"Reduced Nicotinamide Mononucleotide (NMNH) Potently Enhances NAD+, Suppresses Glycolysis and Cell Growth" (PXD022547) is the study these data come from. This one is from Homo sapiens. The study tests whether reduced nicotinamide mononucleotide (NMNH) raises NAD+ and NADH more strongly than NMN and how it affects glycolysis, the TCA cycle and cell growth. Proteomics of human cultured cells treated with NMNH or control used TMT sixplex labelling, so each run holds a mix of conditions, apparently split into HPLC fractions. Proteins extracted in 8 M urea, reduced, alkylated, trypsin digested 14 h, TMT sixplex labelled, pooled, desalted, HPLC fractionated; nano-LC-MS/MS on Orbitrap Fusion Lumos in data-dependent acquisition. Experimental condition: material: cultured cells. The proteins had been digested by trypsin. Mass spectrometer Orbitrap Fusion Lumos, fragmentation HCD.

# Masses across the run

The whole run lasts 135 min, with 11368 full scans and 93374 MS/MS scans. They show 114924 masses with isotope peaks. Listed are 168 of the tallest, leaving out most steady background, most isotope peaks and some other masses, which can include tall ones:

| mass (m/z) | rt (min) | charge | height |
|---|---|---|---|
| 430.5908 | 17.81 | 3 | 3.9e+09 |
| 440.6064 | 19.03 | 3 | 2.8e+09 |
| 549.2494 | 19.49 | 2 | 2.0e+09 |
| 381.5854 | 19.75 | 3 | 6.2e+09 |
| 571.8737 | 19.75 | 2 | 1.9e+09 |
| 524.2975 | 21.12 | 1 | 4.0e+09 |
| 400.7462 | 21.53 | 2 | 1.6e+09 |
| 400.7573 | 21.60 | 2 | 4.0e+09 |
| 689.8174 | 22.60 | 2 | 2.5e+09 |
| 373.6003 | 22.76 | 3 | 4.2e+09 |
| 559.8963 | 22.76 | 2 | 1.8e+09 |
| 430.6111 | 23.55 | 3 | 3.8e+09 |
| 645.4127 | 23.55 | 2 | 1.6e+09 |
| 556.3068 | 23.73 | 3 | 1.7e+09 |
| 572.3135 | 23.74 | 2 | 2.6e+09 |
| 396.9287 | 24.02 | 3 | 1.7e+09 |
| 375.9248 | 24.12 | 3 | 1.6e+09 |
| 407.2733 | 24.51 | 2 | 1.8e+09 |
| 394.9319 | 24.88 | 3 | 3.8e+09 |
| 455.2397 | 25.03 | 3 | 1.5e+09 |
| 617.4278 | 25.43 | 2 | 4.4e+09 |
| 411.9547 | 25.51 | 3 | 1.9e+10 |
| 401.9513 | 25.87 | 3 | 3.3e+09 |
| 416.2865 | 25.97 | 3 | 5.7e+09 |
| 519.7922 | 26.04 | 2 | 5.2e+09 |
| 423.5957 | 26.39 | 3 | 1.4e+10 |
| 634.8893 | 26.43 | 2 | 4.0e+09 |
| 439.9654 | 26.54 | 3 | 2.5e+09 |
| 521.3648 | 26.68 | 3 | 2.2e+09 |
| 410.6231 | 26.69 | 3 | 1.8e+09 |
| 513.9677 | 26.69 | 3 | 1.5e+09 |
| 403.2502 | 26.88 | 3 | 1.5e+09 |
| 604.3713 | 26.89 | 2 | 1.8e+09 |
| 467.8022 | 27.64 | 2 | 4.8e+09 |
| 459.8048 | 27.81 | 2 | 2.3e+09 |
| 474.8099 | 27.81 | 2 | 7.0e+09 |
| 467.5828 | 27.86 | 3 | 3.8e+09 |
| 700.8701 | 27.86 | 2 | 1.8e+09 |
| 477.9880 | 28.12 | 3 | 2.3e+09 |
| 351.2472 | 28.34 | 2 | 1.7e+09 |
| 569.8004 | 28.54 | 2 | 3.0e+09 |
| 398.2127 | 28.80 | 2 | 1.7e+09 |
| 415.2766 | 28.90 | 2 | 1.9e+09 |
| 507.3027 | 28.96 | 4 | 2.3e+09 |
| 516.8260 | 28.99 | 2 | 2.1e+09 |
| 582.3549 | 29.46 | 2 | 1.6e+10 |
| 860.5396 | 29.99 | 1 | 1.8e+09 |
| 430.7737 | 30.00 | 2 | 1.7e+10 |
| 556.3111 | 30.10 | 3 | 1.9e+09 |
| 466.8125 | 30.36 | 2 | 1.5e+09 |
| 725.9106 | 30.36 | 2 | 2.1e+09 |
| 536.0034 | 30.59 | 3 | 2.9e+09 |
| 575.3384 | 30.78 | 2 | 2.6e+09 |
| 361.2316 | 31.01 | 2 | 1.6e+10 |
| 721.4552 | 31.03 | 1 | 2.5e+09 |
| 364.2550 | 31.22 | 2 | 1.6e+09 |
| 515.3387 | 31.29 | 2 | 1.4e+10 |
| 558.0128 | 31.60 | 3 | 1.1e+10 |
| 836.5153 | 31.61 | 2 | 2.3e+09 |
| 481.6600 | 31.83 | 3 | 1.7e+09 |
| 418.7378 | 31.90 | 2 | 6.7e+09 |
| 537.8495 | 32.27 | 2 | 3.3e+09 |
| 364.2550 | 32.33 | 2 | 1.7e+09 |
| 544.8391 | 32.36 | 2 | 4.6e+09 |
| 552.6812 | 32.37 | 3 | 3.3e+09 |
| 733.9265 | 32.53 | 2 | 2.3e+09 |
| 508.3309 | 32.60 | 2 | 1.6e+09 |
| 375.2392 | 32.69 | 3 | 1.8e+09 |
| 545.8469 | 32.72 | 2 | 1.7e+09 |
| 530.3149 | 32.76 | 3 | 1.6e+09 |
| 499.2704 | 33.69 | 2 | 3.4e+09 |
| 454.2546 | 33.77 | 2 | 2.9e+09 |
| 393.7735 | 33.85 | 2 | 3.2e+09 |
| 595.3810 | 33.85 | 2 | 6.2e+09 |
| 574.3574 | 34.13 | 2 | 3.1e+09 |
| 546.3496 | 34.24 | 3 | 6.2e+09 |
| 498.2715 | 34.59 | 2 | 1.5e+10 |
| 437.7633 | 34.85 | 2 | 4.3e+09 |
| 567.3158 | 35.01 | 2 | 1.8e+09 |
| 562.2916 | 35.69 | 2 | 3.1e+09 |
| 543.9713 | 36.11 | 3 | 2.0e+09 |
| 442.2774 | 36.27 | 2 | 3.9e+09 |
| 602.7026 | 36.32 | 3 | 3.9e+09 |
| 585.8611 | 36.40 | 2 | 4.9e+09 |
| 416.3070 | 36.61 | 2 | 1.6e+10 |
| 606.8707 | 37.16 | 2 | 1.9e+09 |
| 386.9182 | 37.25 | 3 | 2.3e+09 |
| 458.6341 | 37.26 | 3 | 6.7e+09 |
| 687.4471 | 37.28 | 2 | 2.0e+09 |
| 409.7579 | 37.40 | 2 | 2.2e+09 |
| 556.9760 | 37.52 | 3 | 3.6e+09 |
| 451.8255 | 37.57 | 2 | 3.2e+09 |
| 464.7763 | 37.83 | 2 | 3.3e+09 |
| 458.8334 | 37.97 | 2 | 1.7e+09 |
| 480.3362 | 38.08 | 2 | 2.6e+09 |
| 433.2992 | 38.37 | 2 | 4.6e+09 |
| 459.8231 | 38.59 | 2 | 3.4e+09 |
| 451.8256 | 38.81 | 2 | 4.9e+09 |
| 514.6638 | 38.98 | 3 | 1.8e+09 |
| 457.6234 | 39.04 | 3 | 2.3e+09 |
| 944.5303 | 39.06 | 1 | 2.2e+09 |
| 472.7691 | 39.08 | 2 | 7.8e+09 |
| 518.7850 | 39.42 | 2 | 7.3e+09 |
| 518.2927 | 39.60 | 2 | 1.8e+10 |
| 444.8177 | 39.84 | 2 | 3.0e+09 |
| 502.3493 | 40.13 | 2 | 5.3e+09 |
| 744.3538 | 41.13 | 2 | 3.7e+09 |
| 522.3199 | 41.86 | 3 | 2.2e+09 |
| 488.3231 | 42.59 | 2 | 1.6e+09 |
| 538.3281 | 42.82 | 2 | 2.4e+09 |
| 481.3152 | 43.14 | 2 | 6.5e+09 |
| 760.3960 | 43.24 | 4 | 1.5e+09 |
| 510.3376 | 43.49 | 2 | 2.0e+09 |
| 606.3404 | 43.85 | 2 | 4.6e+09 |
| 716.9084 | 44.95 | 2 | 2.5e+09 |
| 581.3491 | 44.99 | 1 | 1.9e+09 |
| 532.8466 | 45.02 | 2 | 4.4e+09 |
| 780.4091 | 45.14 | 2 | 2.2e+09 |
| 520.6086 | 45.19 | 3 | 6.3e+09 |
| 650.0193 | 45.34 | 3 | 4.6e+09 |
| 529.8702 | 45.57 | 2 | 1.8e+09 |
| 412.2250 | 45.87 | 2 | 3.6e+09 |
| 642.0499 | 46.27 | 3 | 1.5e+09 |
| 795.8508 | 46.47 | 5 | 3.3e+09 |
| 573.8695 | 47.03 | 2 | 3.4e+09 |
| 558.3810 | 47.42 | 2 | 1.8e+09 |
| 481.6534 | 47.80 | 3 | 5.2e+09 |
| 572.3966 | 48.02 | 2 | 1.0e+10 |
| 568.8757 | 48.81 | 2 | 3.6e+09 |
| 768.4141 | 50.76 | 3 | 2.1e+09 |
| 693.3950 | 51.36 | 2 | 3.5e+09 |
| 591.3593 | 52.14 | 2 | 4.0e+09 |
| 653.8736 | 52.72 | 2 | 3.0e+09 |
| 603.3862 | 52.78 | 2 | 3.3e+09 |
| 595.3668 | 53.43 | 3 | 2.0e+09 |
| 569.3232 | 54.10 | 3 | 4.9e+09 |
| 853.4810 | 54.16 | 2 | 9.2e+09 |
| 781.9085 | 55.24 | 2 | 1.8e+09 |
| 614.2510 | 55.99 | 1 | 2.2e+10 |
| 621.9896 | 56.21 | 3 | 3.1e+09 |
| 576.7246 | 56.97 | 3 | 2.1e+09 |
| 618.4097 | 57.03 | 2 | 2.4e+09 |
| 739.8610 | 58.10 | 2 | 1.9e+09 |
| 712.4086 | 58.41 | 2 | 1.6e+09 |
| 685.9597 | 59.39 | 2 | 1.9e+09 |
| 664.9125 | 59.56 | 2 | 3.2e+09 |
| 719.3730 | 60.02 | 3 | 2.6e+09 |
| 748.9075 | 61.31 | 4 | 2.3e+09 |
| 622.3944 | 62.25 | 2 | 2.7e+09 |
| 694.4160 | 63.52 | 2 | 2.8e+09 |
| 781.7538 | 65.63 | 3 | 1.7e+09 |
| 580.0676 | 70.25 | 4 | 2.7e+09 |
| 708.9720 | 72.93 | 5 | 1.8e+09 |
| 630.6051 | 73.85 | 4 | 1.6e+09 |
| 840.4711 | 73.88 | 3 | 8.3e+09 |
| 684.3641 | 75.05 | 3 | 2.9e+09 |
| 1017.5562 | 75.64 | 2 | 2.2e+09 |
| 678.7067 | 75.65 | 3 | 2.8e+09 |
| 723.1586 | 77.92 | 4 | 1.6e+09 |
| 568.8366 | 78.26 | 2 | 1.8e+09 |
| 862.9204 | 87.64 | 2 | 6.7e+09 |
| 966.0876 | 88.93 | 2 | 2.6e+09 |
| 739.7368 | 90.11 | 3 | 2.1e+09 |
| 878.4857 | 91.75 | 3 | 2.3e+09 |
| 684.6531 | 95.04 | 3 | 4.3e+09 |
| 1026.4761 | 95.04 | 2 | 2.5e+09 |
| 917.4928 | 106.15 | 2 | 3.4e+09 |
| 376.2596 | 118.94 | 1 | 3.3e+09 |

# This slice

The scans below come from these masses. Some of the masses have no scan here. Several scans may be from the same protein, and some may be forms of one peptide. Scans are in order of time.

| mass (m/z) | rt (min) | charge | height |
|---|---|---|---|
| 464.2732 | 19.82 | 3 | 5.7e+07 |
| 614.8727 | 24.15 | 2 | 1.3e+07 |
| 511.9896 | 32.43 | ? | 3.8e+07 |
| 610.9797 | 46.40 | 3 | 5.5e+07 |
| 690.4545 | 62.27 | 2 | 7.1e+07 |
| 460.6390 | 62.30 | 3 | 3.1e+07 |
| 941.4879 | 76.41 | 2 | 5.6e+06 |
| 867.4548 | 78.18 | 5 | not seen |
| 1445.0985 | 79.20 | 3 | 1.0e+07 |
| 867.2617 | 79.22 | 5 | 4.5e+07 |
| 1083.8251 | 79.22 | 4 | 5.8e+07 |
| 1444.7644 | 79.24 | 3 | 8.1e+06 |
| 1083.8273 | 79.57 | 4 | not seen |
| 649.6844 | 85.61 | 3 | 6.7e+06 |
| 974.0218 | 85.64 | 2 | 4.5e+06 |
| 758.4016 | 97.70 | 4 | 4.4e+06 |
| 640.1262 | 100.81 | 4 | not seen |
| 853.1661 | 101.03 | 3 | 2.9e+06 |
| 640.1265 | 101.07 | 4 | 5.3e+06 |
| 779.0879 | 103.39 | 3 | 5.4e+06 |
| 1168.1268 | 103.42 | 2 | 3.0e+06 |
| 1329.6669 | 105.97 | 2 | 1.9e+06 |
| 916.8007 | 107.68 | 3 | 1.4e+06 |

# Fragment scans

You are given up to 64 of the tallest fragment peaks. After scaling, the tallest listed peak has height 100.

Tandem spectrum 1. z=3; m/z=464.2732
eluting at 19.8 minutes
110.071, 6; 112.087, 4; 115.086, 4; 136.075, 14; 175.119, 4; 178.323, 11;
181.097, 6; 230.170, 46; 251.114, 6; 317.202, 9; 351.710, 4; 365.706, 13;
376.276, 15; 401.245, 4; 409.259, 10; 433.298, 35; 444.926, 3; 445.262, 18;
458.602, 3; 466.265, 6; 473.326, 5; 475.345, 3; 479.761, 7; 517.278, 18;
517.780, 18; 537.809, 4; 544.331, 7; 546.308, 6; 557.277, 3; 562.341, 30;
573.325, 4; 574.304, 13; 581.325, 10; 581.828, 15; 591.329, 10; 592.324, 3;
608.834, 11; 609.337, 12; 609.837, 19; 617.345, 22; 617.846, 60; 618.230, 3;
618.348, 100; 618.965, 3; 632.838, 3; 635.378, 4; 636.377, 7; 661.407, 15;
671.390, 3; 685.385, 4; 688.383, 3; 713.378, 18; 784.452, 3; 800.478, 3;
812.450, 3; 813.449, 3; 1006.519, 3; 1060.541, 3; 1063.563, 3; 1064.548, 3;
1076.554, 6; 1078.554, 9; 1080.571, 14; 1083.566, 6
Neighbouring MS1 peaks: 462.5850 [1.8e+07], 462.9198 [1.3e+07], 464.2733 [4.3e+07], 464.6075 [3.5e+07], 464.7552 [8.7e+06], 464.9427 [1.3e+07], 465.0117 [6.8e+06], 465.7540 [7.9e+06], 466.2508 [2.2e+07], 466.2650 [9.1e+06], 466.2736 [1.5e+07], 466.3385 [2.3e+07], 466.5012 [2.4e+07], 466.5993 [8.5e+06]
Suggested sequence: (+229.16)-SQERVEGK(+229.16) (prob. 99%)
Peaks accounted for: 112.087 is imm R-NH3; 230.170 is intact tag; 317.202 is b1; 365.706 is b4²⁺; 376.276 is y1; 409.259 is y5²⁺; 433.298 is y2; 445.262 is b2; 458.602 is parent-NH3³⁺; 479.761 is b6²⁺; 537.809 is y7²⁺; 544.331 is y3-H2O; 546.308 is a3; 557.277 is b3-NH3; 562.341 is y3; 574.304 is b3; 661.407 is y4; 713.378 is b4-NH3; 800.478 is y5-NH3; 812.450 is b5-NH3

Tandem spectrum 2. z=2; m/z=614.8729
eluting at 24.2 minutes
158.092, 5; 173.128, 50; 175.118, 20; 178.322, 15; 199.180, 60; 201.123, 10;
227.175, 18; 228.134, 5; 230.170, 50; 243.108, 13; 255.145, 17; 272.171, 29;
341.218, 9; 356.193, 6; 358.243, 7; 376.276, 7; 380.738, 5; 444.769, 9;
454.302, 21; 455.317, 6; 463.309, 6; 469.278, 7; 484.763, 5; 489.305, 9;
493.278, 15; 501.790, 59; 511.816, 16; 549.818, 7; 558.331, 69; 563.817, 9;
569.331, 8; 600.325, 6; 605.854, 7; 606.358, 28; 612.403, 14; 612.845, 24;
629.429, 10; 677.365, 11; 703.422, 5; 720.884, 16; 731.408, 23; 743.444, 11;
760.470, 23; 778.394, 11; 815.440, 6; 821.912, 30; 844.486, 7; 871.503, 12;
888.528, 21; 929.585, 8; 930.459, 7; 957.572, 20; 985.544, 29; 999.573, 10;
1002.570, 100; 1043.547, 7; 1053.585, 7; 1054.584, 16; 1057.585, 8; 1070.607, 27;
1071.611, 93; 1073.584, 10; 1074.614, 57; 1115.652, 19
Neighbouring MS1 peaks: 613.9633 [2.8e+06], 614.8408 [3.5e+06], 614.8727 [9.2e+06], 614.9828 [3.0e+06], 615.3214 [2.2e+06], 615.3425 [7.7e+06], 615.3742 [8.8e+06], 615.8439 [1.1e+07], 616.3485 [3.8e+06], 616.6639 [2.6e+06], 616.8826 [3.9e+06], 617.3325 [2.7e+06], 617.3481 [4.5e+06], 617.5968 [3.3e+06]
Suggested sequence: IINQMK(+229.16)PR (prob. 99%)
Peaks accounted for: 158.092 is y1-NH3; 175.118 is y1; 199.180 is a2; 227.175 is b2; 228.134 is internal IN; 230.170 is intact tag; 243.108 is internal NQ; 255.145 is y2-NH3; 272.171 is y2; 341.218 is b3; 356.193 is internal INQ; 380.738 is y4²⁺; 444.769 is y5²⁺; 455.317 is internal K(+229.16)P; 469.278 is b4; 489.305 is internal MK(+229.16); 493.278 is y6-NH3²⁺; 501.790 is y6²⁺; 549.818 is y7-NH3²⁺; 558.331 is y7²⁺; 606.358 is parent-NH3²⁺; 612.403 is y3-NH3; 629.429 is y3; 731.408 is internal NQMK(+229.16); 743.444 is y4-NH3; 760.470 is y4; 871.503 is y5-NH3; 888.528 is y5; 929.585 is a6; 957.572 is b6; 985.544 is y6-NH3; 1002.570 is y6; 1115.652 is y7

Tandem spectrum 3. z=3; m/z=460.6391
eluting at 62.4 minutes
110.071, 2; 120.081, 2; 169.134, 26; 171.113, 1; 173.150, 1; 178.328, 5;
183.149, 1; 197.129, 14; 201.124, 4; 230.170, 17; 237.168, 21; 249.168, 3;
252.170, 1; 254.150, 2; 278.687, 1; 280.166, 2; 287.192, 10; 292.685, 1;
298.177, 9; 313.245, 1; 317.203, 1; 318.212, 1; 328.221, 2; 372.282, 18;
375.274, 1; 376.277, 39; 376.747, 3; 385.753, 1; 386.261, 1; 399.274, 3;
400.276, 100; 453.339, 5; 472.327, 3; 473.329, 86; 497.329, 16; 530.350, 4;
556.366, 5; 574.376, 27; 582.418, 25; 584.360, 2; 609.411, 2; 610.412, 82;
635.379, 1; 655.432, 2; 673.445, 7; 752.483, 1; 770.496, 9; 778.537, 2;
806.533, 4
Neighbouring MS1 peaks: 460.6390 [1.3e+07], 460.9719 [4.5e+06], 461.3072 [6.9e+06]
Suggested sequence: (+229.16)-GIPIPVTPK(+229.16) (prob. 99%)
Peaks accounted for: 169.134 is internal PV-CO; 197.129 is internal PV; 201.124 is internal VT; 230.170 is intact tag; 237.168 is y2²⁺; 278.687 is y3-H2O²⁺; 280.166 is internal PVT-H2O; 287.192 is b1; 298.177 is internal PVT; 328.221 is y4-H2O²⁺; 372.282 is a2; 376.277 is y1; 376.747 is y5-H2O²⁺; 385.753 is y5²⁺; 400.276 is b2; 473.329 is y2; 497.329 is b3; 556.366 is y3-H2O; 574.376 is y3; 582.418 is a4; 610.412 is b4; 655.432 is y4-H2O; 673.445 is y4; 752.483 is y5-H2O; 770.496 is y5; 778.537 is a6; 806.533 is b6

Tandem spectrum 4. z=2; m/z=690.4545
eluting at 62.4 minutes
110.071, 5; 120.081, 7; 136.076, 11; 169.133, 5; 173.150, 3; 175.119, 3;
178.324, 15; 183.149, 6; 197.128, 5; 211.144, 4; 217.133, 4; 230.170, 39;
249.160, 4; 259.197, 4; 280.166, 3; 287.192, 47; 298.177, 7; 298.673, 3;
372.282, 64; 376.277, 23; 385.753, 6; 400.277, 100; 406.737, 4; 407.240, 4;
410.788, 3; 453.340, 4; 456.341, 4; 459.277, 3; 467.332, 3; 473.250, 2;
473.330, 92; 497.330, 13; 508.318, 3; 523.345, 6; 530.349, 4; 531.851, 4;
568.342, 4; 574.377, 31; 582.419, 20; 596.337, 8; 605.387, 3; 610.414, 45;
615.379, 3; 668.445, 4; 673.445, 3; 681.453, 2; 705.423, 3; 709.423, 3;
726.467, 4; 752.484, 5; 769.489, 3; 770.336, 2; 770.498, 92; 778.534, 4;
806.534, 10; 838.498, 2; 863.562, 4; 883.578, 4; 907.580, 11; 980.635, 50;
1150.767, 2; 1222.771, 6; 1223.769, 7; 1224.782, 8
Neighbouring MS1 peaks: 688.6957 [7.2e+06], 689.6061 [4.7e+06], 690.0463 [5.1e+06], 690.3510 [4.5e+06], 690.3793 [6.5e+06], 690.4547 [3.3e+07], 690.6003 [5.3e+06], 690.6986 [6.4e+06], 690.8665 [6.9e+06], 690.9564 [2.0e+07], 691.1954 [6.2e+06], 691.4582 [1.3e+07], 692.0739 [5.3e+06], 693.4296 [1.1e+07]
The same neutral mass as scan 3, in a different charge state and at about the same time. The peaks in common include scan 3's b4, b6, y1, y2, y3, y4, y5 and y5²⁺.
Suggested sequence: (+229.16)-GIPIPVTPK(+229.16) (prob. 99%)
Peaks accounted for: 169.133 is internal PV-CO; 183.149 is internal IP-CO; 197.128 is internal PV; 211.144 is internal IP; 230.170 is intact tag; 259.197 is a1; 280.166 is internal PVT-H2O; 287.192 is b1; 298.177 is internal PVT; 372.282 is a2; 376.277 is y1; 385.753 is y5²⁺; 400.277 is b2; 473.330 is y2; 497.330 is b3; 574.377 is y3; 582.419 is a4; 610.414 is b4; 673.445 is y4; 681.453 is parent-H2O²⁺; 752.484 is y5-H2O; 770.498 is y5; 778.534 is a6; 806.534 is b6; 883.578 is y6; 907.580 is b7; 980.635 is y7

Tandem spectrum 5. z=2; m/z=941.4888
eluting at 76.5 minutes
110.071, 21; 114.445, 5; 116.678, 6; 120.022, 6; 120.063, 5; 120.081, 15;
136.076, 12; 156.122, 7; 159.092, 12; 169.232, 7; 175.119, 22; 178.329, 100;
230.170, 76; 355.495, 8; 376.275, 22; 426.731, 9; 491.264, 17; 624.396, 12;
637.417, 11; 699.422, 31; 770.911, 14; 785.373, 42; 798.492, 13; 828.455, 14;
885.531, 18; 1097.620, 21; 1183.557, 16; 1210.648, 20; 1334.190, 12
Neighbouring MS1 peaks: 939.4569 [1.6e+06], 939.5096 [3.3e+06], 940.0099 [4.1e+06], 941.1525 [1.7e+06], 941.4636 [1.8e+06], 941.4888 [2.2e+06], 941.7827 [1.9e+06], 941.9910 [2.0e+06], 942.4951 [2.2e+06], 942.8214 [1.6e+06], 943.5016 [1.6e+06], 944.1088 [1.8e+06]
Suggested sequence: (+42.01)-GEIK(+229.16)VSPDYNWFR (prob. 99%)
Peaks accounted for: 120.081 is imm F; 136.076 is imm Y; 159.092 is imm W; 175.119 is y1; 230.170 is intact tag; 699.422 is b4; 770.911 is y10²⁺; 785.373 is y5; 798.492 is b5; 885.531 is b6; 1097.620 is b8; 1183.557 is y9

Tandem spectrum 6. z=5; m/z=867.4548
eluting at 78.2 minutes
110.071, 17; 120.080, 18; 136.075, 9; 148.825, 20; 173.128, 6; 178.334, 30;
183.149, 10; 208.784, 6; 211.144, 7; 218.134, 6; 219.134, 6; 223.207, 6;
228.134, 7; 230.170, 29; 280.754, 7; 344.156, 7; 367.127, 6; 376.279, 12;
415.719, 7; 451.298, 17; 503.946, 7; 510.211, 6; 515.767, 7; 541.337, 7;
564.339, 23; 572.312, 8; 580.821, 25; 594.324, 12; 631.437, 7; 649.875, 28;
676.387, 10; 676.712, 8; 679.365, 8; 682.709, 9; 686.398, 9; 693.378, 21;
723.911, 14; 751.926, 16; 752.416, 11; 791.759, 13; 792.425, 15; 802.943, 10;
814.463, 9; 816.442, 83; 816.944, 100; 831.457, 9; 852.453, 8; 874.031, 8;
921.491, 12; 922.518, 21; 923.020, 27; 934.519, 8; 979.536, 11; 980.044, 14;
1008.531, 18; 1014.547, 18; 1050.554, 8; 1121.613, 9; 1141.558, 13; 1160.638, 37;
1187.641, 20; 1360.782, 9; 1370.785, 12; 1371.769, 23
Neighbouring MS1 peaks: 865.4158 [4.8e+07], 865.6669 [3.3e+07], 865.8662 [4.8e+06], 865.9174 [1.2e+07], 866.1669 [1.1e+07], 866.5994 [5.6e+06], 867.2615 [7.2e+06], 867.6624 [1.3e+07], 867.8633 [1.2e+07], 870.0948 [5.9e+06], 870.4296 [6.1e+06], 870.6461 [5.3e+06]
Suggested sequence: (+229.16)-VGGTK(+229.16)PAGGDFGEVLNSAAN(+0.98)ASATTTEPLPEK(+229.16)TQESL (prob. 50%) or (+229.16)-VGGTK(+229.16)PAGGDFGEVLN(+0.98)SAANASATTTEPLPEK(+229.16)TQESL (prob. 30%) or (+229.16)-VGGTK(+229.16)PAGGDFGEVLNSAANASATTTEPLPEK(+229.16)TQESL as its M+1 isotope (prob. 10%)
Fragments explained for the first candidate: 120.080 is imm F; 219.134 is y2; 230.170 is intact tag; 344.156 is internal NSAA; 451.298 is b5²⁺; 572.312 is y8-NH3²⁺; 580.821 is y8²⁺; 649.875 is b10²⁺; 751.926 is b12²⁺; 792.425 is y12-NH3²⁺; 816.442 is b13²⁺; 816.944 is b13²⁺ 13C; 922.518 is b15²⁺; 923.020 is b15²⁺ 13C; 979.536 is b16²⁺; 980.044 is b16²⁺ 13C; 1014.547 is b17-NH3²⁺; 1160.638 is y8; 1370.785 is y10

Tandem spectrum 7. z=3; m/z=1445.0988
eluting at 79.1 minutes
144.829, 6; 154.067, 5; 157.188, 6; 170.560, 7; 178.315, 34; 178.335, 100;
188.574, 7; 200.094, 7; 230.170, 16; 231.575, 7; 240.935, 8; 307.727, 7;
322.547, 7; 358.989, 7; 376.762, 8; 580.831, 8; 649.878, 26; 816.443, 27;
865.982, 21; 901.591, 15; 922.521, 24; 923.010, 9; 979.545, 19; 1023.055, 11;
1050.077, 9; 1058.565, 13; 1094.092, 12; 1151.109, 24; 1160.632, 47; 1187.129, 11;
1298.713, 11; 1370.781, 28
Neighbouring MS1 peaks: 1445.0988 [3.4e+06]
Suggested sequence: (+229.16)-VGGTK(+229.16)PAGGDFGEVLNSAANASATTTEPLPEK(+229.16)TQESL as its M+1 isotope (prob. 90%)
Peaks accounted for: 230.170 is intact tag; 580.831 is y8²⁺; 649.878 is b10²⁺; 816.443 is b13²⁺; 865.982 is b14²⁺; 901.591 is b5; 922.521 is b15²⁺; 979.545 is b16²⁺; 1023.055 is b17²⁺; 1050.077 is b18-NH3²⁺; 1058.565 is b18²⁺; 1094.092 is b19²⁺; 1151.109 is b20²⁺; 1160.632 is y8; 1370.781 is y10

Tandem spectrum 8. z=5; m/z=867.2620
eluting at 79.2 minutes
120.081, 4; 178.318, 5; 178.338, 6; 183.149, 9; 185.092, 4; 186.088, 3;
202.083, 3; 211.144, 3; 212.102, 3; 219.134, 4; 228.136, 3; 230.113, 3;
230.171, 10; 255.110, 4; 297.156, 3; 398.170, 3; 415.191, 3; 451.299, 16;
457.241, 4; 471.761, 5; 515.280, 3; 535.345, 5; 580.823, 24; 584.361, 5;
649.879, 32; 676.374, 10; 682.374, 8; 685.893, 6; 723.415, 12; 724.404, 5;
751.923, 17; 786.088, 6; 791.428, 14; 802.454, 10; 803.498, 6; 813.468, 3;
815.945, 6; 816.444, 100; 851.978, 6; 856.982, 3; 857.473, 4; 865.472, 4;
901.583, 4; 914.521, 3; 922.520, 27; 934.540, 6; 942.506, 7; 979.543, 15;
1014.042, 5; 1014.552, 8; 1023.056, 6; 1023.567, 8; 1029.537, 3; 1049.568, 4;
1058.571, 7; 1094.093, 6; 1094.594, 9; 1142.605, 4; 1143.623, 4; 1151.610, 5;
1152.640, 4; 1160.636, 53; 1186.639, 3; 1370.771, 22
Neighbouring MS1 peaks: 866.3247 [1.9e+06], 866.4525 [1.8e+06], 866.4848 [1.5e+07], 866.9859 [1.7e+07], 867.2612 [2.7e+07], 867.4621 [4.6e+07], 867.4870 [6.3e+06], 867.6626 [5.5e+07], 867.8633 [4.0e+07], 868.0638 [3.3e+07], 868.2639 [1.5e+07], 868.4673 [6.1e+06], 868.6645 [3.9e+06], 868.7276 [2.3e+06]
Suggested sequence: (+229.16)-VGGTK(+229.16)PAGGDFGEVLNSAANASATTTEPLPEK(+229.16)TQESL (prob. 90%)
Peaks accounted for: 120.081 is imm F; 183.149 is internal PL-CO; 186.088 is internal AN; 202.083 is internal NS; 211.144 is internal PL; 212.102 is internal TQ-H2O; 219.134 is y2; 228.136 is internal LN; 230.113 is internal TQ; 230.171 is intact tag; 398.170 is internal PAGGD; 451.299 is b5²⁺; 535.345 is b7²⁺; 580.823 is y8²⁺; 584.361 is internal PEK(+229.16); 649.879 is b10²⁺; 685.893 is y10²⁺; 723.415 is b11²⁺; 751.923 is b12²⁺; 813.468 is internal PEK(+229.16)TQ; 816.444 is b13²⁺; 856.982 is b14-H2O²⁺; 857.473 is b14-NH3²⁺; 901.583 is b5; 922.520 is b15²⁺; 934.540 is y6; 942.506 is internal PEK(+229.16)TQE; 979.543 is b16²⁺; 1014.042 is b17-H2O²⁺; 1014.552 is b17-NH3²⁺; 1023.056 is b17²⁺; 1023.567 is b17²⁺ 13C; 1049.568 is b18-H2O²⁺; 1058.571 is b18²⁺; 1094.093 is b19²⁺; 1094.594 is b19²⁺ 13C; 1143.623 is y8-NH3; 1160.636 is y8; 1186.639 is b21²⁺; 1370.771 is y10

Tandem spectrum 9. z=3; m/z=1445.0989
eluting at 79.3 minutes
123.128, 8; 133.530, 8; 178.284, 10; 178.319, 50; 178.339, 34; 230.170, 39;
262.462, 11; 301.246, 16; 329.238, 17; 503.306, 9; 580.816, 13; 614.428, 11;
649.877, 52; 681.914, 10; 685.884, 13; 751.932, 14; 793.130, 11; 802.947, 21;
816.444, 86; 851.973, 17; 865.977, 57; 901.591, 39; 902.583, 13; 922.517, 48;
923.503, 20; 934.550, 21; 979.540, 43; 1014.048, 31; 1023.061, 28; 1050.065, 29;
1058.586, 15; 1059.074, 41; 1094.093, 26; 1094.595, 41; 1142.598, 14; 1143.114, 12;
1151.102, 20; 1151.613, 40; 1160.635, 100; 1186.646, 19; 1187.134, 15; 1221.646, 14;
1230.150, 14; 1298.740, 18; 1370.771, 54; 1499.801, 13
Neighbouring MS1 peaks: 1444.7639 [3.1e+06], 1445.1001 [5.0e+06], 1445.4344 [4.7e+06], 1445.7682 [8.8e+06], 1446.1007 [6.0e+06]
Suggested sequence: (+229.16)-VGGTK(+229.16)PAGGDFGEVLNSAANASATTTEPLPEK(+229.16)TQESL as its M+1 isotope (prob. 98%)
Peaks accounted for: 230.170 is intact tag; 301.246 is a1; 329.238 is b1; 580.816 is y8²⁺; 649.877 is b10²⁺; 685.884 is y10²⁺; 751.932 is b12²⁺; 816.444 is b13²⁺; 865.977 is b14²⁺; 901.591 is b5; 922.517 is b15²⁺; 934.550 is y6; 979.540 is b16²⁺; 1014.048 is b17-H2O²⁺; 1023.061 is b17²⁺; 1050.065 is b18-NH3²⁺; 1058.586 is b18²⁺; 1094.093 is b19²⁺; 1094.595 is b19²⁺ 13C; 1142.598 is b20-NH3²⁺; 1151.102 is b20²⁺; 1151.613 is b20²⁺ 13C; 1160.635 is y8; 1186.646 is b21²⁺; 1221.646 is b22-NH3²⁺; 1230.150 is b22²⁺; 1298.740 is b10; 1370.771 is y10; 1499.801 is y11

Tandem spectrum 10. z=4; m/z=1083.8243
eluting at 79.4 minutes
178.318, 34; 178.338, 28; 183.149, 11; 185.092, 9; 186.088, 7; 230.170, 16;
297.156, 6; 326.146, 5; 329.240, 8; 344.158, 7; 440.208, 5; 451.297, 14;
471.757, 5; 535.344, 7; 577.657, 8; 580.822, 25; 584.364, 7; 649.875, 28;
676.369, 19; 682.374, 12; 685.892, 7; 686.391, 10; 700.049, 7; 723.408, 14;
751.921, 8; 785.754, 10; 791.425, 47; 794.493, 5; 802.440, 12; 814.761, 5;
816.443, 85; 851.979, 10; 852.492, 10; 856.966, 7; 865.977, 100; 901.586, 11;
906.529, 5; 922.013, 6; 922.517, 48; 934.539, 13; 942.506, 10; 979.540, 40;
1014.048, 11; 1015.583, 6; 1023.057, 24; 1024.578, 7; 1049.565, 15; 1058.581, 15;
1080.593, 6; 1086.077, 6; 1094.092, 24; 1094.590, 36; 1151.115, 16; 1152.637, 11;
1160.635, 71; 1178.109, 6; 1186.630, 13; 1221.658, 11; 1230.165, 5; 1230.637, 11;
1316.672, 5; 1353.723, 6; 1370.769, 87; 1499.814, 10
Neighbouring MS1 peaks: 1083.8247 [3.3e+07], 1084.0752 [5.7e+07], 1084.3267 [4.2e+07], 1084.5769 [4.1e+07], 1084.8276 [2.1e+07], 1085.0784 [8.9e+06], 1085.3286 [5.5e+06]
The same neutral mass as scan 8, at another charge and at about the same time. Shared peaks include that scan's b18²⁺, b19²⁺, b21²⁺, y6, y8, y8²⁺, y10 and y10²⁺.
Suggested sequence: (+229.16)-VGGTK(+229.16)PAGGDFGEVLNSAANASATTTEPLPEK(+229.16)TQESL (prob. 99%)
Peaks accounted for: 186.088 is internal AN; 230.170 is intact tag; 329.240 is b1; 344.158 is internal NSAA; 451.297 is b5²⁺; 535.344 is b7²⁺; 580.822 is y8²⁺; 584.364 is internal PEK(+229.16); 649.875 is b10²⁺; 685.892 is y10²⁺; 686.391 is y10²⁺ 13C; 723.408 is b11²⁺; 751.921 is b12²⁺; 794.493 is internal PLPEK(+229.16); 816.443 is b13²⁺; 856.966 is b14-H2O²⁺; 865.977 is b14²⁺; 901.586 is b5; 922.517 is b15²⁺; 934.539 is y6; 942.506 is internal PEK(+229.16)TQE; 979.540 is b16²⁺; 1014.048 is b17-H2O²⁺; 1023.057 is b17²⁺; 1049.565 is b18-H2O²⁺; 1058.581 is b18²⁺; 1094.092 is b19²⁺; 1094.590 is b19²⁺ 13C; 1151.115 is b20²⁺; 1160.635 is y8; 1178.109 is b21-NH3²⁺; 1186.630 is b21²⁺; 1370.769 is y10; 1499.814 is y11

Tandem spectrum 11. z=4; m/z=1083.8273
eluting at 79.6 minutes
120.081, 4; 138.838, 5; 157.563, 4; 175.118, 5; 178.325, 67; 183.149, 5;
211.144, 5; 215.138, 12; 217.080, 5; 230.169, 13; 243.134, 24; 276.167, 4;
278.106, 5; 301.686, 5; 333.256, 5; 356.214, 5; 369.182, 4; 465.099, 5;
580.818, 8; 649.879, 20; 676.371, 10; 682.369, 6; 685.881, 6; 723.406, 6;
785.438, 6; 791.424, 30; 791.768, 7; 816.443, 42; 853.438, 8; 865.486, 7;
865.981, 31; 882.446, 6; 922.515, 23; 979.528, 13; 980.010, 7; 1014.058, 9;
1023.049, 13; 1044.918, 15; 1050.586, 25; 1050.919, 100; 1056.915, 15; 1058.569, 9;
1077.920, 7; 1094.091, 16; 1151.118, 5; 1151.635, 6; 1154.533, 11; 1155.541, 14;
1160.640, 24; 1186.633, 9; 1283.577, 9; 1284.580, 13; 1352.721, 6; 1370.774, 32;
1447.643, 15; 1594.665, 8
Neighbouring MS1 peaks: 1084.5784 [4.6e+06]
Same neutral mass as scan 8, in a different charge state and at about the same time. Recurring here: that scan's b17²⁺, b18²⁺, b19²⁺, b21²⁺, y8, y8²⁺, y10 and y10²⁺.
Suggested sequence: (+229.16)-VGGTK(+229.16)PAGGDFGEVLNSAANASATTTEPLPEK(+229.16)TQESL (prob. 90%)
Peaks accounted for: 120.081 is imm F; 230.169 is intact tag; 580.818 is y8²⁺; 649.879 is b10²⁺; 685.881 is y10²⁺; 723.406 is b11²⁺; 816.443 is b13²⁺; 865.981 is b14²⁺; 922.515 is b15²⁺; 979.528 is b16²⁺; 1014.058 is b17-H2O²⁺; 1023.049 is b17²⁺; 1058.569 is b18²⁺; 1094.091 is b19²⁺; 1151.118 is b20²⁺; 1160.640 is y8; 1186.633 is b21²⁺; 1370.774 is y10

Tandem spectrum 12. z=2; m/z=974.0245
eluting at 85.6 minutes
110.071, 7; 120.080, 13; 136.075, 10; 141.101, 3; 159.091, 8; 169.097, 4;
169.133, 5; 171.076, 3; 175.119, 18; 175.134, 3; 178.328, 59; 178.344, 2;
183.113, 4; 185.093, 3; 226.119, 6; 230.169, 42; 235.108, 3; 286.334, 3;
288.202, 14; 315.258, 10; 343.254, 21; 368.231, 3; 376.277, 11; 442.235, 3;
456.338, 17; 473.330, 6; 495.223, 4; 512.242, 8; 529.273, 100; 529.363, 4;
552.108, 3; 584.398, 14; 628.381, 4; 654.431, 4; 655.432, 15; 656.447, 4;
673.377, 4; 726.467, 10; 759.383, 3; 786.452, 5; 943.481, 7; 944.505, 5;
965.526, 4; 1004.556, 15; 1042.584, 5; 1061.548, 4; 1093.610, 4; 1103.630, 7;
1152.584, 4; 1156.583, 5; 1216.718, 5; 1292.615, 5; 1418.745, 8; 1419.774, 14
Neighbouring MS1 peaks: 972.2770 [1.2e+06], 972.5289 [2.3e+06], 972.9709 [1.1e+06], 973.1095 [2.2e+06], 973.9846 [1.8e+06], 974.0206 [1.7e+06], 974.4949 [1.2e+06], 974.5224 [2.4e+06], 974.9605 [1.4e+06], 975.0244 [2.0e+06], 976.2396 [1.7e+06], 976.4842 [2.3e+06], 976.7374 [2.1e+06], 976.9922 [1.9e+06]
Suggested sequence: (+229.16)-LIQAAYDVLSDPQER (prob. 99%)
Peaks accounted for: 136.075 is imm Y; 175.119 is y1; 226.119 is internal PQ; 230.169 is intact tag; 235.108 is internal AY; 315.258 is a1; 343.254 is b1; 456.338 is b2; 512.242 is y4-NH3; 529.273 is y4; 584.398 is b3; 655.432 is b4; 726.467 is b5; 943.481 is y8; 965.526 is parent-NH3²⁺; 1004.556 is b7; 1103.630 is b8; 1216.718 is b9; 1292.615 is y11

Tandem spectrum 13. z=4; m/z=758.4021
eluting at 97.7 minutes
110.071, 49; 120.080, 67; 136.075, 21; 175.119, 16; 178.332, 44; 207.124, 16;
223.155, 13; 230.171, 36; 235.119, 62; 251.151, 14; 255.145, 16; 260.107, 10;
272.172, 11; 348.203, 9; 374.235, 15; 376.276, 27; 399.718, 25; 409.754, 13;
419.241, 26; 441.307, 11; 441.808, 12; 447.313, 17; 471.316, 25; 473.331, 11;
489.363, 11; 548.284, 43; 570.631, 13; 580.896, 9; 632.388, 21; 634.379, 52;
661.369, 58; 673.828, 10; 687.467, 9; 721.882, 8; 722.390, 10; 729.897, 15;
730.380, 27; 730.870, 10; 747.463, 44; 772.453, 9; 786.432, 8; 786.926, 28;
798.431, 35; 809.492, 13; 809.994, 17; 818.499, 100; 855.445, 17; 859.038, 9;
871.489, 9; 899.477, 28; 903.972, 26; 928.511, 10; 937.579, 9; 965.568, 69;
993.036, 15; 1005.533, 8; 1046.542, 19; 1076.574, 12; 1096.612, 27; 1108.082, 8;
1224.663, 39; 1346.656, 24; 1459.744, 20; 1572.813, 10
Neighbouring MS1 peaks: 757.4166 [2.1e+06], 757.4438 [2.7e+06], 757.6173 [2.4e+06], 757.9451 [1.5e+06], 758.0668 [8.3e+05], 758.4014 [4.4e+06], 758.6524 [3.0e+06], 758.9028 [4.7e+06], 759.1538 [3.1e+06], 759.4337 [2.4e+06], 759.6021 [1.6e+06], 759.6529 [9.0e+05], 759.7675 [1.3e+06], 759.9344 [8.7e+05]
Suggested sequence: (+229.16)-LQYLAFMQPHLLGNEFTHLEFPR (prob. 99%)
Peaks accounted for: 110.071 is imm H; 120.080 is imm F; 136.075 is imm Y; 175.119 is y1; 207.124 is internal PH-CO; 223.155 is internal HL-CO; 230.171 is intact tag; 235.119 is internal PH; 251.151 is internal HL; 255.145 is y2-NH3; 260.107 is internal MQ; 272.172 is y2; 348.203 is internal PHL; 399.718 is y6²⁺; 419.241 is y3; 471.316 is b2; 548.284 is y4; 570.631 is y14³⁺; 634.379 is b3; 661.369 is y5; 673.828 is y11²⁺; 729.897 is b10²⁺; 730.380 is y12²⁺; 747.463 is b4; 786.432 is b11²⁺; 798.431 is y6; 818.499 is b5; 855.445 is y14²⁺; 871.489 is b13²⁺; 899.477 is y7; 903.972 is y15²⁺; 928.511 is b14²⁺; 937.579 is a6; 965.568 is b6; 993.036 is b15²⁺; 1046.542 is y8; 1096.612 is b7; 1108.082 is b17-H2O²⁺; 1224.663 is b8; 1346.656 is y11; 1459.744 is y12; 1572.813 is y13

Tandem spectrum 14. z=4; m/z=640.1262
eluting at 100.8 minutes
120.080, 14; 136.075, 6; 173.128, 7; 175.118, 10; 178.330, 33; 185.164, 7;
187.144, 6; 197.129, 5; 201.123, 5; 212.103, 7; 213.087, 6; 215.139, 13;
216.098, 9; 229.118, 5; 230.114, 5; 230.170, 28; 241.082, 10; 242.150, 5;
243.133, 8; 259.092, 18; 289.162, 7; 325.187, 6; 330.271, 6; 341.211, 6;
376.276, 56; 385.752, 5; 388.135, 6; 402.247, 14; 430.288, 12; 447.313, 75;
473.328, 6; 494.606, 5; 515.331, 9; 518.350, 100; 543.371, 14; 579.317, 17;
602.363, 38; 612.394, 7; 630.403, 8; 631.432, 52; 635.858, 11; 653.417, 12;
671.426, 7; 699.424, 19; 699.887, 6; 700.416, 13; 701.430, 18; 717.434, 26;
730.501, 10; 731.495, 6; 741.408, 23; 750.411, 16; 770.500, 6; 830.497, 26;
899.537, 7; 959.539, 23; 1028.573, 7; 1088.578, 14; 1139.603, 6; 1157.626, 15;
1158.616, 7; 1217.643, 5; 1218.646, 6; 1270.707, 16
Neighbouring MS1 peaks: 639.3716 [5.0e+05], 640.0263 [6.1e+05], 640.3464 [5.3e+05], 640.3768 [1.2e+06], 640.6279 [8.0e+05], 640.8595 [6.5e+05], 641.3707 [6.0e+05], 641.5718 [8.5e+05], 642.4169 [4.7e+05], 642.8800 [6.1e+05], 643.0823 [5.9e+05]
Suggested sequence: ELAK(+229.16)VEEEIQTLSQVLAAK(+229.16) (prob. 99%)
Peaks accounted for: 173.128 is internal LS-CO; 201.123 is internal LS; 212.103 is internal QT-H2O; 215.139 is a2; 216.098 is internal SQ; 229.118 is internal VE; 230.114 is internal QT; 230.170 is intact tag; 241.082 is internal EE-H2O; 242.150 is internal IQ; 243.133 is b2; 259.092 is internal EE; 376.276 is y1; 385.752 is b5²⁺; 388.135 is internal EEE; 430.288 is y2-NH3; 447.313 is y2; 518.350 is y3; 579.317 is b8²⁺; 631.432 is y4; 635.858 is b9²⁺; 653.417 is b4-H2O; 671.426 is b4; 699.887 is b10²⁺; 730.501 is y5; 741.408 is b11-H2O²⁺; 750.411 is b11²⁺; 770.500 is b5; 899.537 is b6; 1028.573 is b7; 1139.603 is b8-H2O; 1157.626 is b8; 1270.707 is b9

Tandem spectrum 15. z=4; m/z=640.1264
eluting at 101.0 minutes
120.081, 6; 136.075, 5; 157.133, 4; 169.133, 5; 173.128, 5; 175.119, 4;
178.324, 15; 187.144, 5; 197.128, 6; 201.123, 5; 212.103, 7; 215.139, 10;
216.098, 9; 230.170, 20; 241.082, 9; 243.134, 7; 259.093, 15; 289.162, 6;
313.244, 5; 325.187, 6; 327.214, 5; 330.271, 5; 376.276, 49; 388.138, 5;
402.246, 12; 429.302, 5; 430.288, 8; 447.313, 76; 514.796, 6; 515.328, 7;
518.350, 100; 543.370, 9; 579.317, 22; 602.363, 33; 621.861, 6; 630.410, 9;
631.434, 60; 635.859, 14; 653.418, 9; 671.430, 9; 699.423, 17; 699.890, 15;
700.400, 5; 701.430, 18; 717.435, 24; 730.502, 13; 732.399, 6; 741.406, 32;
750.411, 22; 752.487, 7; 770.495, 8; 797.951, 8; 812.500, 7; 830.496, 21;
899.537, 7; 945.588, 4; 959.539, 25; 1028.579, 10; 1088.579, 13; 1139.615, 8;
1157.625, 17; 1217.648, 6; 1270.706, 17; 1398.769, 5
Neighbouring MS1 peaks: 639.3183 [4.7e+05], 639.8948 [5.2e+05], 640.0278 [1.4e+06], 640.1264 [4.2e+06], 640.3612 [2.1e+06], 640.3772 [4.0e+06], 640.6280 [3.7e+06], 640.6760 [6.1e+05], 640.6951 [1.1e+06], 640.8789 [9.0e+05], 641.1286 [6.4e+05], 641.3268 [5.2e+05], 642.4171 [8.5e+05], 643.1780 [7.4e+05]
The same precursor as scan 14 and at about the same time. The peaks in common include scan 14's b9²⁺, b10²⁺, b11²⁺, y1, y2, y3, y4 and y5.
Suggested sequence: ELAK(+229.16)VEEEIQTLSQVLAAK(+229.16) (prob. 99%)
Peaks accounted for: 173.128 is internal LS-CO; 201.123 is internal LS; 215.139 is a2; 216.098 is internal SQ; 230.170 is intact tag; 241.082 is internal EE-H2O; 243.134 is b2; 259.093 is internal EE; 327.214 is b4-H2O²⁺; 376.276 is y1; 388.138 is internal EEE; 429.302 is y2-H2O; 430.288 is y2-NH3; 447.313 is y2; 514.796 is b7²⁺; 518.350 is y3; 579.317 is b8²⁺; 631.434 is y4; 635.859 is b9²⁺; 653.418 is b4-H2O; 671.430 is b4; 699.890 is b10²⁺; 730.502 is y5; 741.406 is b11-H2O²⁺; 750.411 is b11²⁺; 752.487 is b5-H2O; 770.495 is b5; 797.951 is b12-H2O²⁺; 899.537 is b6; 945.588 is y7; 1028.579 is b7; 1139.615 is b8-H2O; 1157.625 is b8; 1270.706 is b9; 1398.769 is b10

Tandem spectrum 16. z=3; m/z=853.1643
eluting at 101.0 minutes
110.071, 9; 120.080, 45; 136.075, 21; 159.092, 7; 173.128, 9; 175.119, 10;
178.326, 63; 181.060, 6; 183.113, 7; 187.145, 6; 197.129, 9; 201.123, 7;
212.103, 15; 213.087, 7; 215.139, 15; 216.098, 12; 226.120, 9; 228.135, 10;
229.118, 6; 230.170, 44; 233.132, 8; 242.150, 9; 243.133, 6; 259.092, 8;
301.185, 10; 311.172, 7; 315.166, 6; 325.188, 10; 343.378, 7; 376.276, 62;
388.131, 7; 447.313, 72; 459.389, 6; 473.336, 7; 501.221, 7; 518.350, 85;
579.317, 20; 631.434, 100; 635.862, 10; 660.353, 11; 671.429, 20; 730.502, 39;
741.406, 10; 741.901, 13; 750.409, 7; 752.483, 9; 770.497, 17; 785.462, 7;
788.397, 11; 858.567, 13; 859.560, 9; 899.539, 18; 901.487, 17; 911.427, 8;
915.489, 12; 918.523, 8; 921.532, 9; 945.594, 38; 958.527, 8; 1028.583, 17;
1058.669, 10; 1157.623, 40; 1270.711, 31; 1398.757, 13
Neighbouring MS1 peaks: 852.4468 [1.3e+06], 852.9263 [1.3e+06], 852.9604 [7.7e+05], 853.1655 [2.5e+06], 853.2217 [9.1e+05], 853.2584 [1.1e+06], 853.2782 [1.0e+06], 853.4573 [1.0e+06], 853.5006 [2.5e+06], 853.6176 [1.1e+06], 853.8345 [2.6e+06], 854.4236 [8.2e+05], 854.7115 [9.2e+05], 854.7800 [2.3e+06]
The same neutral mass as scan 14, in a different charge state and at about the same time. The peaks in common include that scan's b9, b9²⁺, b11²⁺, y1, y2, y3, y4 and y5.
Suggested sequence: ELAK(+229.16)VEEEIQTLSQVLAAK(+229.16) (prob. 99%)
Peaks accounted for: 173.128 is internal LS-CO; 183.113 is internal LS-H2O; 201.123 is internal LS; 215.139 is a2; 216.098 is internal SQ; 228.135 is internal QV; 229.118 is internal VE; 230.170 is intact tag; 242.150 is internal IQ; 243.133 is b2; 259.092 is internal EE; 315.166 is internal SQV; 376.276 is y1; 447.313 is y2; 501.221 is internal EEEI; 518.350 is y3; 579.317 is b8²⁺; 631.434 is y4; 635.862 is b9²⁺; 671.429 is b4; 730.502 is y5; 741.406 is b11-H2O²⁺; 741.901 is b11-NH3²⁺; 750.409 is b11²⁺; 752.483 is b5-H2O; 770.497 is b5; 858.567 is y6; 899.539 is b6; 945.594 is y7; 1028.583 is b7; 1058.669 is y8; 1157.623 is b8; 1270.711 is b9; 1398.757 is b10

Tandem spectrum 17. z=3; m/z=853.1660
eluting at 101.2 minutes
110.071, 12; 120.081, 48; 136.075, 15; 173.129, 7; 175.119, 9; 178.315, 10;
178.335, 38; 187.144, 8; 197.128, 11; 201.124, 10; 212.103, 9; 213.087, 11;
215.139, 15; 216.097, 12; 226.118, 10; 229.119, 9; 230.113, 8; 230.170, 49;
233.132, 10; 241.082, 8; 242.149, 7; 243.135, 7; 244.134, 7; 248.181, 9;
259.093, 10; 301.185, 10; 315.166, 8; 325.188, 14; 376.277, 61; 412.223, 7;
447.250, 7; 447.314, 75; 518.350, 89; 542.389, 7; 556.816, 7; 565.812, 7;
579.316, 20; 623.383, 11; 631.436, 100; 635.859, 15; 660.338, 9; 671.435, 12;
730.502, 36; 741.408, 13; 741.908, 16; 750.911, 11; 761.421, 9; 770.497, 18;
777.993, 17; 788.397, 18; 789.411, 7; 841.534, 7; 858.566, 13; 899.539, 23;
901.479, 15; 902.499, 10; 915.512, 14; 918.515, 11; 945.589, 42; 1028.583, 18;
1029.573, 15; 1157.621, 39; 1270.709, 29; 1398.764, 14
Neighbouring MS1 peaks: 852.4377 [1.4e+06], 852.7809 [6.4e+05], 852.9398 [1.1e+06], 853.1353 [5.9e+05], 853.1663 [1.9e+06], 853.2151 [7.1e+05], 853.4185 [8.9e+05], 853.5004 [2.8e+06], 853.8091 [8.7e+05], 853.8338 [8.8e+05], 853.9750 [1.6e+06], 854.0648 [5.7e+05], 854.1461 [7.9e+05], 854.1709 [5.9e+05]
Same neutral mass as scan 15, at another charge and at about the same time. The peaks in common include scan 15's b9²⁺, b10, y1, y2, y3, y4, y5 and y7.
Suggested sequence: ELAK(+229.16)VEEEIQTLSQVLAAK(+229.16) (prob. 98%)
Peaks accounted for: 173.129 is internal LS-CO; 201.124 is internal LS; 212.103 is internal QT-H2O; 215.139 is a2; 216.097 is internal SQ; 229.119 is internal VE; 230.113 is internal QT; 230.170 is intact tag; 241.082 is internal EE-H2O; 242.149 is internal IQ; 243.135 is b2; 259.093 is internal EE; 315.166 is internal SQV; 376.277 is y1; 447.314 is y2; 518.350 is y3; 542.389 is internal LAK(+229.16); 579.316 is b8²⁺; 631.436 is y4; 635.859 is b9²⁺; 671.435 is b4; 730.502 is y5; 741.408 is b11-H2O²⁺; 741.908 is b11-NH3²⁺; 770.497 is b5; 841.534 is y6-NH3; 858.566 is y6; 899.539 is b6; 945.589 is y7; 1028.583 is b7; 1157.621 is b8; 1270.709 is b9; 1398.764 is b10

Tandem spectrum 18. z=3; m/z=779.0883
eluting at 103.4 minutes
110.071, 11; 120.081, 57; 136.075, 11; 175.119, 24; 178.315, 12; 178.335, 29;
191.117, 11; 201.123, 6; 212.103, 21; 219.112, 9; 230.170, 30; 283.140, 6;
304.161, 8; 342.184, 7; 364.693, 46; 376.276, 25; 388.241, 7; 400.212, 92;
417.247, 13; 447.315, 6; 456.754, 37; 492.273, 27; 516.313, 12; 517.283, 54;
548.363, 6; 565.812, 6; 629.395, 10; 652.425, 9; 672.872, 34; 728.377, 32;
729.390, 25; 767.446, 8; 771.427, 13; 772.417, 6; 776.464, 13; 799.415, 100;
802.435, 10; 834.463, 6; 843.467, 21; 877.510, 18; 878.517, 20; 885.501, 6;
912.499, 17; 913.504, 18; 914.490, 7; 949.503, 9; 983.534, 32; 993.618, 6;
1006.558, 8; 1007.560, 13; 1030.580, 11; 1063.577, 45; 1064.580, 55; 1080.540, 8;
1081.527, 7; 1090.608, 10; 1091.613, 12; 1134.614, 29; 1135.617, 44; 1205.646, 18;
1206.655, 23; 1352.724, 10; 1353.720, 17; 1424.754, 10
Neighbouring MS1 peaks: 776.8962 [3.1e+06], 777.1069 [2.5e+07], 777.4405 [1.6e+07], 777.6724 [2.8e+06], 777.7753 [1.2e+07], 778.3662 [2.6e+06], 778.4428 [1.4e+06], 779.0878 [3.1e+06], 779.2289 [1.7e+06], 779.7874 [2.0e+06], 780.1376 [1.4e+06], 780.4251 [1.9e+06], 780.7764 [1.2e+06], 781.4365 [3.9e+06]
Suggested sequence: (+229.16)-SAEPNALAFAAGETFLVLER (prob. 99%)
Peaks accounted for: 120.081 is imm F; 175.119 is y1; 191.117 is internal AF-CO; 212.103 is internal PN; 219.112 is internal AF; 230.170 is intact tag; 283.140 is internal PNA; 304.161 is y2; 388.241 is b2; 417.247 is y3; 516.313 is y4; 517.283 is b3; 629.395 is y5; 728.377 is b5; 776.464 is y6; 799.415 is b6; 877.510 is y7; 878.517 is y7 13C; 912.499 is b7; 913.504 is b7 13C; 983.534 is b8; 1006.558 is y8; 1063.577 is y9; 1064.580 is y9 13C; 1134.614 is y10; 1205.646 is y11; 1206.655 is y11 13C; 1352.724 is y12

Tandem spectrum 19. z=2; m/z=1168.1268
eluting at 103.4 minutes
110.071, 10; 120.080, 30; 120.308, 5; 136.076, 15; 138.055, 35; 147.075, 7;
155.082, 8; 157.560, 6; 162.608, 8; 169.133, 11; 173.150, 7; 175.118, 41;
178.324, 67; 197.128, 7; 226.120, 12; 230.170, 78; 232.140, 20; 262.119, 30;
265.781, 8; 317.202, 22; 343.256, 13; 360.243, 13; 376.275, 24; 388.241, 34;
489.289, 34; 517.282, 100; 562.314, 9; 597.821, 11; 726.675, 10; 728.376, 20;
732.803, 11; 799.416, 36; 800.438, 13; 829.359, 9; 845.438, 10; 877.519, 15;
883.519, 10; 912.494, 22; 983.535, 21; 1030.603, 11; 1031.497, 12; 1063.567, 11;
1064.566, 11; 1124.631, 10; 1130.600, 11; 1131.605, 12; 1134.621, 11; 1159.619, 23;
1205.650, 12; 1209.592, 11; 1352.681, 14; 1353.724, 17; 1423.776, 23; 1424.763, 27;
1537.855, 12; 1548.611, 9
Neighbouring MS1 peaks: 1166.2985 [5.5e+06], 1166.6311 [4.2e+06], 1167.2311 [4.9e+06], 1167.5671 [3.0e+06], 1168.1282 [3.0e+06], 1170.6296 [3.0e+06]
Same neutral mass as scan 18, in a different charge state and at about the same time. The peaks in common include scan 18's b6, b7, b8, y1, y7, y9, y10 and y11.
Suggested sequence: (+229.16)-SAEPNALAFAAGETFLVLER (prob. 99%)
Peaks accounted for: 120.080 is imm F; 175.118 is y1; 230.170 is intact tag; 317.202 is b1; 360.243 is a2; 388.241 is b2; 489.289 is a3; 517.282 is b3; 728.376 is b5; 799.416 is b6; 877.519 is y7; 912.494 is b7; 983.535 is b8; 1063.567 is y9; 1064.566 is y9 13C; 1130.600 is b9; 1131.605 is b9 13C; 1134.621 is y10; 1159.619 is parent-NH3²⁺; 1205.650 is y11; 1423.776 is y13

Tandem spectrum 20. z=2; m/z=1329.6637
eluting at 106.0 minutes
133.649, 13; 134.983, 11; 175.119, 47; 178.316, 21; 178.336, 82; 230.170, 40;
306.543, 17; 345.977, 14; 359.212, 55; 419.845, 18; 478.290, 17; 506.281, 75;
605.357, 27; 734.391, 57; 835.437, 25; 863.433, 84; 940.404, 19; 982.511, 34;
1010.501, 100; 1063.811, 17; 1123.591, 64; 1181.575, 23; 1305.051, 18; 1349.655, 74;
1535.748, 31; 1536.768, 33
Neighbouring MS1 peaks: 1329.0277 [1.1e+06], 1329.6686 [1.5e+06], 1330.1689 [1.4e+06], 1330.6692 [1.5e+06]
Suggested sequence: (+229.16)-EFVEEFIWPAIQSSALYEDR (prob. 99%)
Peaks accounted for: 175.119 is y1; 230.170 is intact tag; 359.212 is b1; 478.290 is a2; 506.281 is b2; 734.391 is b4; 835.437 is a5; 863.433 is b5; 982.511 is a6; 1010.501 is b6; 1123.591 is b7; 1181.575 is y10; 1535.748 is y13

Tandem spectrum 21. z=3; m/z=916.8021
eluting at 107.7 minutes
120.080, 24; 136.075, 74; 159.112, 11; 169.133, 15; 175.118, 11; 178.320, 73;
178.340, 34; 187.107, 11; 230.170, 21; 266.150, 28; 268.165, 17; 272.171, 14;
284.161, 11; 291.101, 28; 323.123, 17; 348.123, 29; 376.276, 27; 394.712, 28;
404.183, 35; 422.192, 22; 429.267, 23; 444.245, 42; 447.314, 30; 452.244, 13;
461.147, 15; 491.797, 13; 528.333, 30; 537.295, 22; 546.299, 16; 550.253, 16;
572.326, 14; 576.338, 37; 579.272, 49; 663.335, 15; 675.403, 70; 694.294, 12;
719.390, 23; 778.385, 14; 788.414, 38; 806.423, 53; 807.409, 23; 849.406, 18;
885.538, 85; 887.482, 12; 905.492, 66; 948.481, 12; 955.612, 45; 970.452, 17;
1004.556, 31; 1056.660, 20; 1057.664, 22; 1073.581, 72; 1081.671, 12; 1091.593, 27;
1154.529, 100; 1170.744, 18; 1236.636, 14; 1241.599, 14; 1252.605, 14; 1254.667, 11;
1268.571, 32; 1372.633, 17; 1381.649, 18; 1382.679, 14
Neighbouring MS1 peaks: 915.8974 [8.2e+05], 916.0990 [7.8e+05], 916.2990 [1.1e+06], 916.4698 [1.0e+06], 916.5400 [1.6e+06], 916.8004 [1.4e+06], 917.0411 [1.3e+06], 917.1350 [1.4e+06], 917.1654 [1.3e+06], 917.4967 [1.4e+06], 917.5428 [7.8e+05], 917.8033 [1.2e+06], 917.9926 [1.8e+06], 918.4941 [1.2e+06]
Suggested sequence: (+229.16)-IDNFSVVSYLLNPSYLDC(+57.02)FPR (prob. 99%)
Peaks accounted for: 120.080 is imm F; 136.075 is imm Y; 175.118 is y1; 230.170 is intact tag; 272.171 is y2; 572.326 is b3; 579.272 is y4; 694.294 is y5; 719.390 is b4; 788.414 is b5-H2O; 806.423 is b5; 887.482 is b6-H2O; 905.492 is b6; 970.452 is y7; 1004.556 is b7; 1073.581 is b8-H2O; 1091.593 is b8; 1154.529 is y9; 1236.636 is b9-H2O; 1254.667 is b9; 1268.571 is y10; 1381.649 is y11

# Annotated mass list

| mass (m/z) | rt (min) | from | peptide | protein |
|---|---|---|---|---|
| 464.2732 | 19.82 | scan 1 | (+229.16)-SQERVEGK(+229.16) | ASS1 |
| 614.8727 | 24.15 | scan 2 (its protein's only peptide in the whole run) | IINQMK(+229.16)PR | CPSF2 (rests on one peptide) |
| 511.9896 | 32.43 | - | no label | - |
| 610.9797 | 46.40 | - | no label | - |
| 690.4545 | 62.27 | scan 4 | (+229.16)-GIPIPVTPK(+229.16) | ASS1 |
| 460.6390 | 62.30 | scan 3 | (+229.16)-GIPIPVTPK(+229.16) | ASS1 |
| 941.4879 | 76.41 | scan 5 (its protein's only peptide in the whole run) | (+42.01)-GEIK(+229.16)VSPDYNWFR | SPG21 (rests on one peptide) |
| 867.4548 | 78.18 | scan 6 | (+229.16)-VGGTK(+229.16)PAGGDFGEVLNSAAN(+0.98)ASATTTEPLPEK(+229.16)TQESL (uncertain) | TPD52 |
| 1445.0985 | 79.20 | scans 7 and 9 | (+229.16)-VGGTK(+229.16)PAGGDFGEVLNSAANASATTTEPLPEK(+229.16)TQESL as its M+1 isotope | TPD52 |
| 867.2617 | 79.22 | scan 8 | (+229.16)-VGGTK(+229.16)PAGGDFGEVLNSAANASATTTEPLPEK(+229.16)TQESL | TPD52 |
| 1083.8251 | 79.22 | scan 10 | (+229.16)-VGGTK(+229.16)PAGGDFGEVLNSAANASATTTEPLPEK(+229.16)TQESL | TPD52 |
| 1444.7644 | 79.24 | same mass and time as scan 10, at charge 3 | (+229.16)-VGGTK(+229.16)PAGGDFGEVLNSAANASATTTEPLPEK(+229.16)TQESL | TPD52 |
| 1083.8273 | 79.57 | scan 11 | (+229.16)-VGGTK(+229.16)PAGGDFGEVLNSAANASATTTEPLPEK(+229.16)TQESL | TPD52 |
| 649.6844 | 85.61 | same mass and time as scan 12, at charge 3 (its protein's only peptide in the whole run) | (+229.16)-LIQAAYDVLSDPQER | DNAJC21 (rests on one peptide) |
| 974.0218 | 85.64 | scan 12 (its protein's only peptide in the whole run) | (+229.16)-LIQAAYDVLSDPQER | DNAJC21 (rests on one peptide) |
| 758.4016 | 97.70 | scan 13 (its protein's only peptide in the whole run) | (+229.16)-LQYLAFMQPHLLGNEFTHLEFPR | PPM1H (rests on one peptide) |
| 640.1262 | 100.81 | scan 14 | ELAK(+229.16)VEEEIQTLSQVLAAK(+229.16) | TPD52 |
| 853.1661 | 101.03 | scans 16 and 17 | ELAK(+229.16)VEEEIQTLSQVLAAK(+229.16) | TPD52 |
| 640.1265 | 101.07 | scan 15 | ELAK(+229.16)VEEEIQTLSQVLAAK(+229.16) | TPD52 |
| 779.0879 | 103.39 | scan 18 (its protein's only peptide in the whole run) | (+229.16)-SAEPNALAFAAGETFLVLER | NCKIPSD (rests on one peptide) |
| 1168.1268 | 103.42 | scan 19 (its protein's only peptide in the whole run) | (+229.16)-SAEPNALAFAAGETFLVLER | NCKIPSD (rests on one peptide) |
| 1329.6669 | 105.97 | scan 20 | (+229.16)-EFVEEFIWPAIQSSALYEDR | ASS1 |
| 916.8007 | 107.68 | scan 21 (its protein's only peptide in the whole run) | (+229.16)-IDNFSVVSYLLNPSYLDC(+57.02)FPR | PPP1R15B (rests on one peptide) |

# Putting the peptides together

- Scans 1, 3, 4 and 20: 3 peptides of Argininosuccinate synthase (ASS1, P00966). These scans cover residues 67-86, 168-176 and 341-348 of its 412 residues.
- Scans 6, 7, 8, 9, 10, 11, 14, 15, 16 and 17: 2 peptides of Tumor protein D52 (TPD52, P55327). These scans cover residues 82-100 and 188-224 of its 224 residues.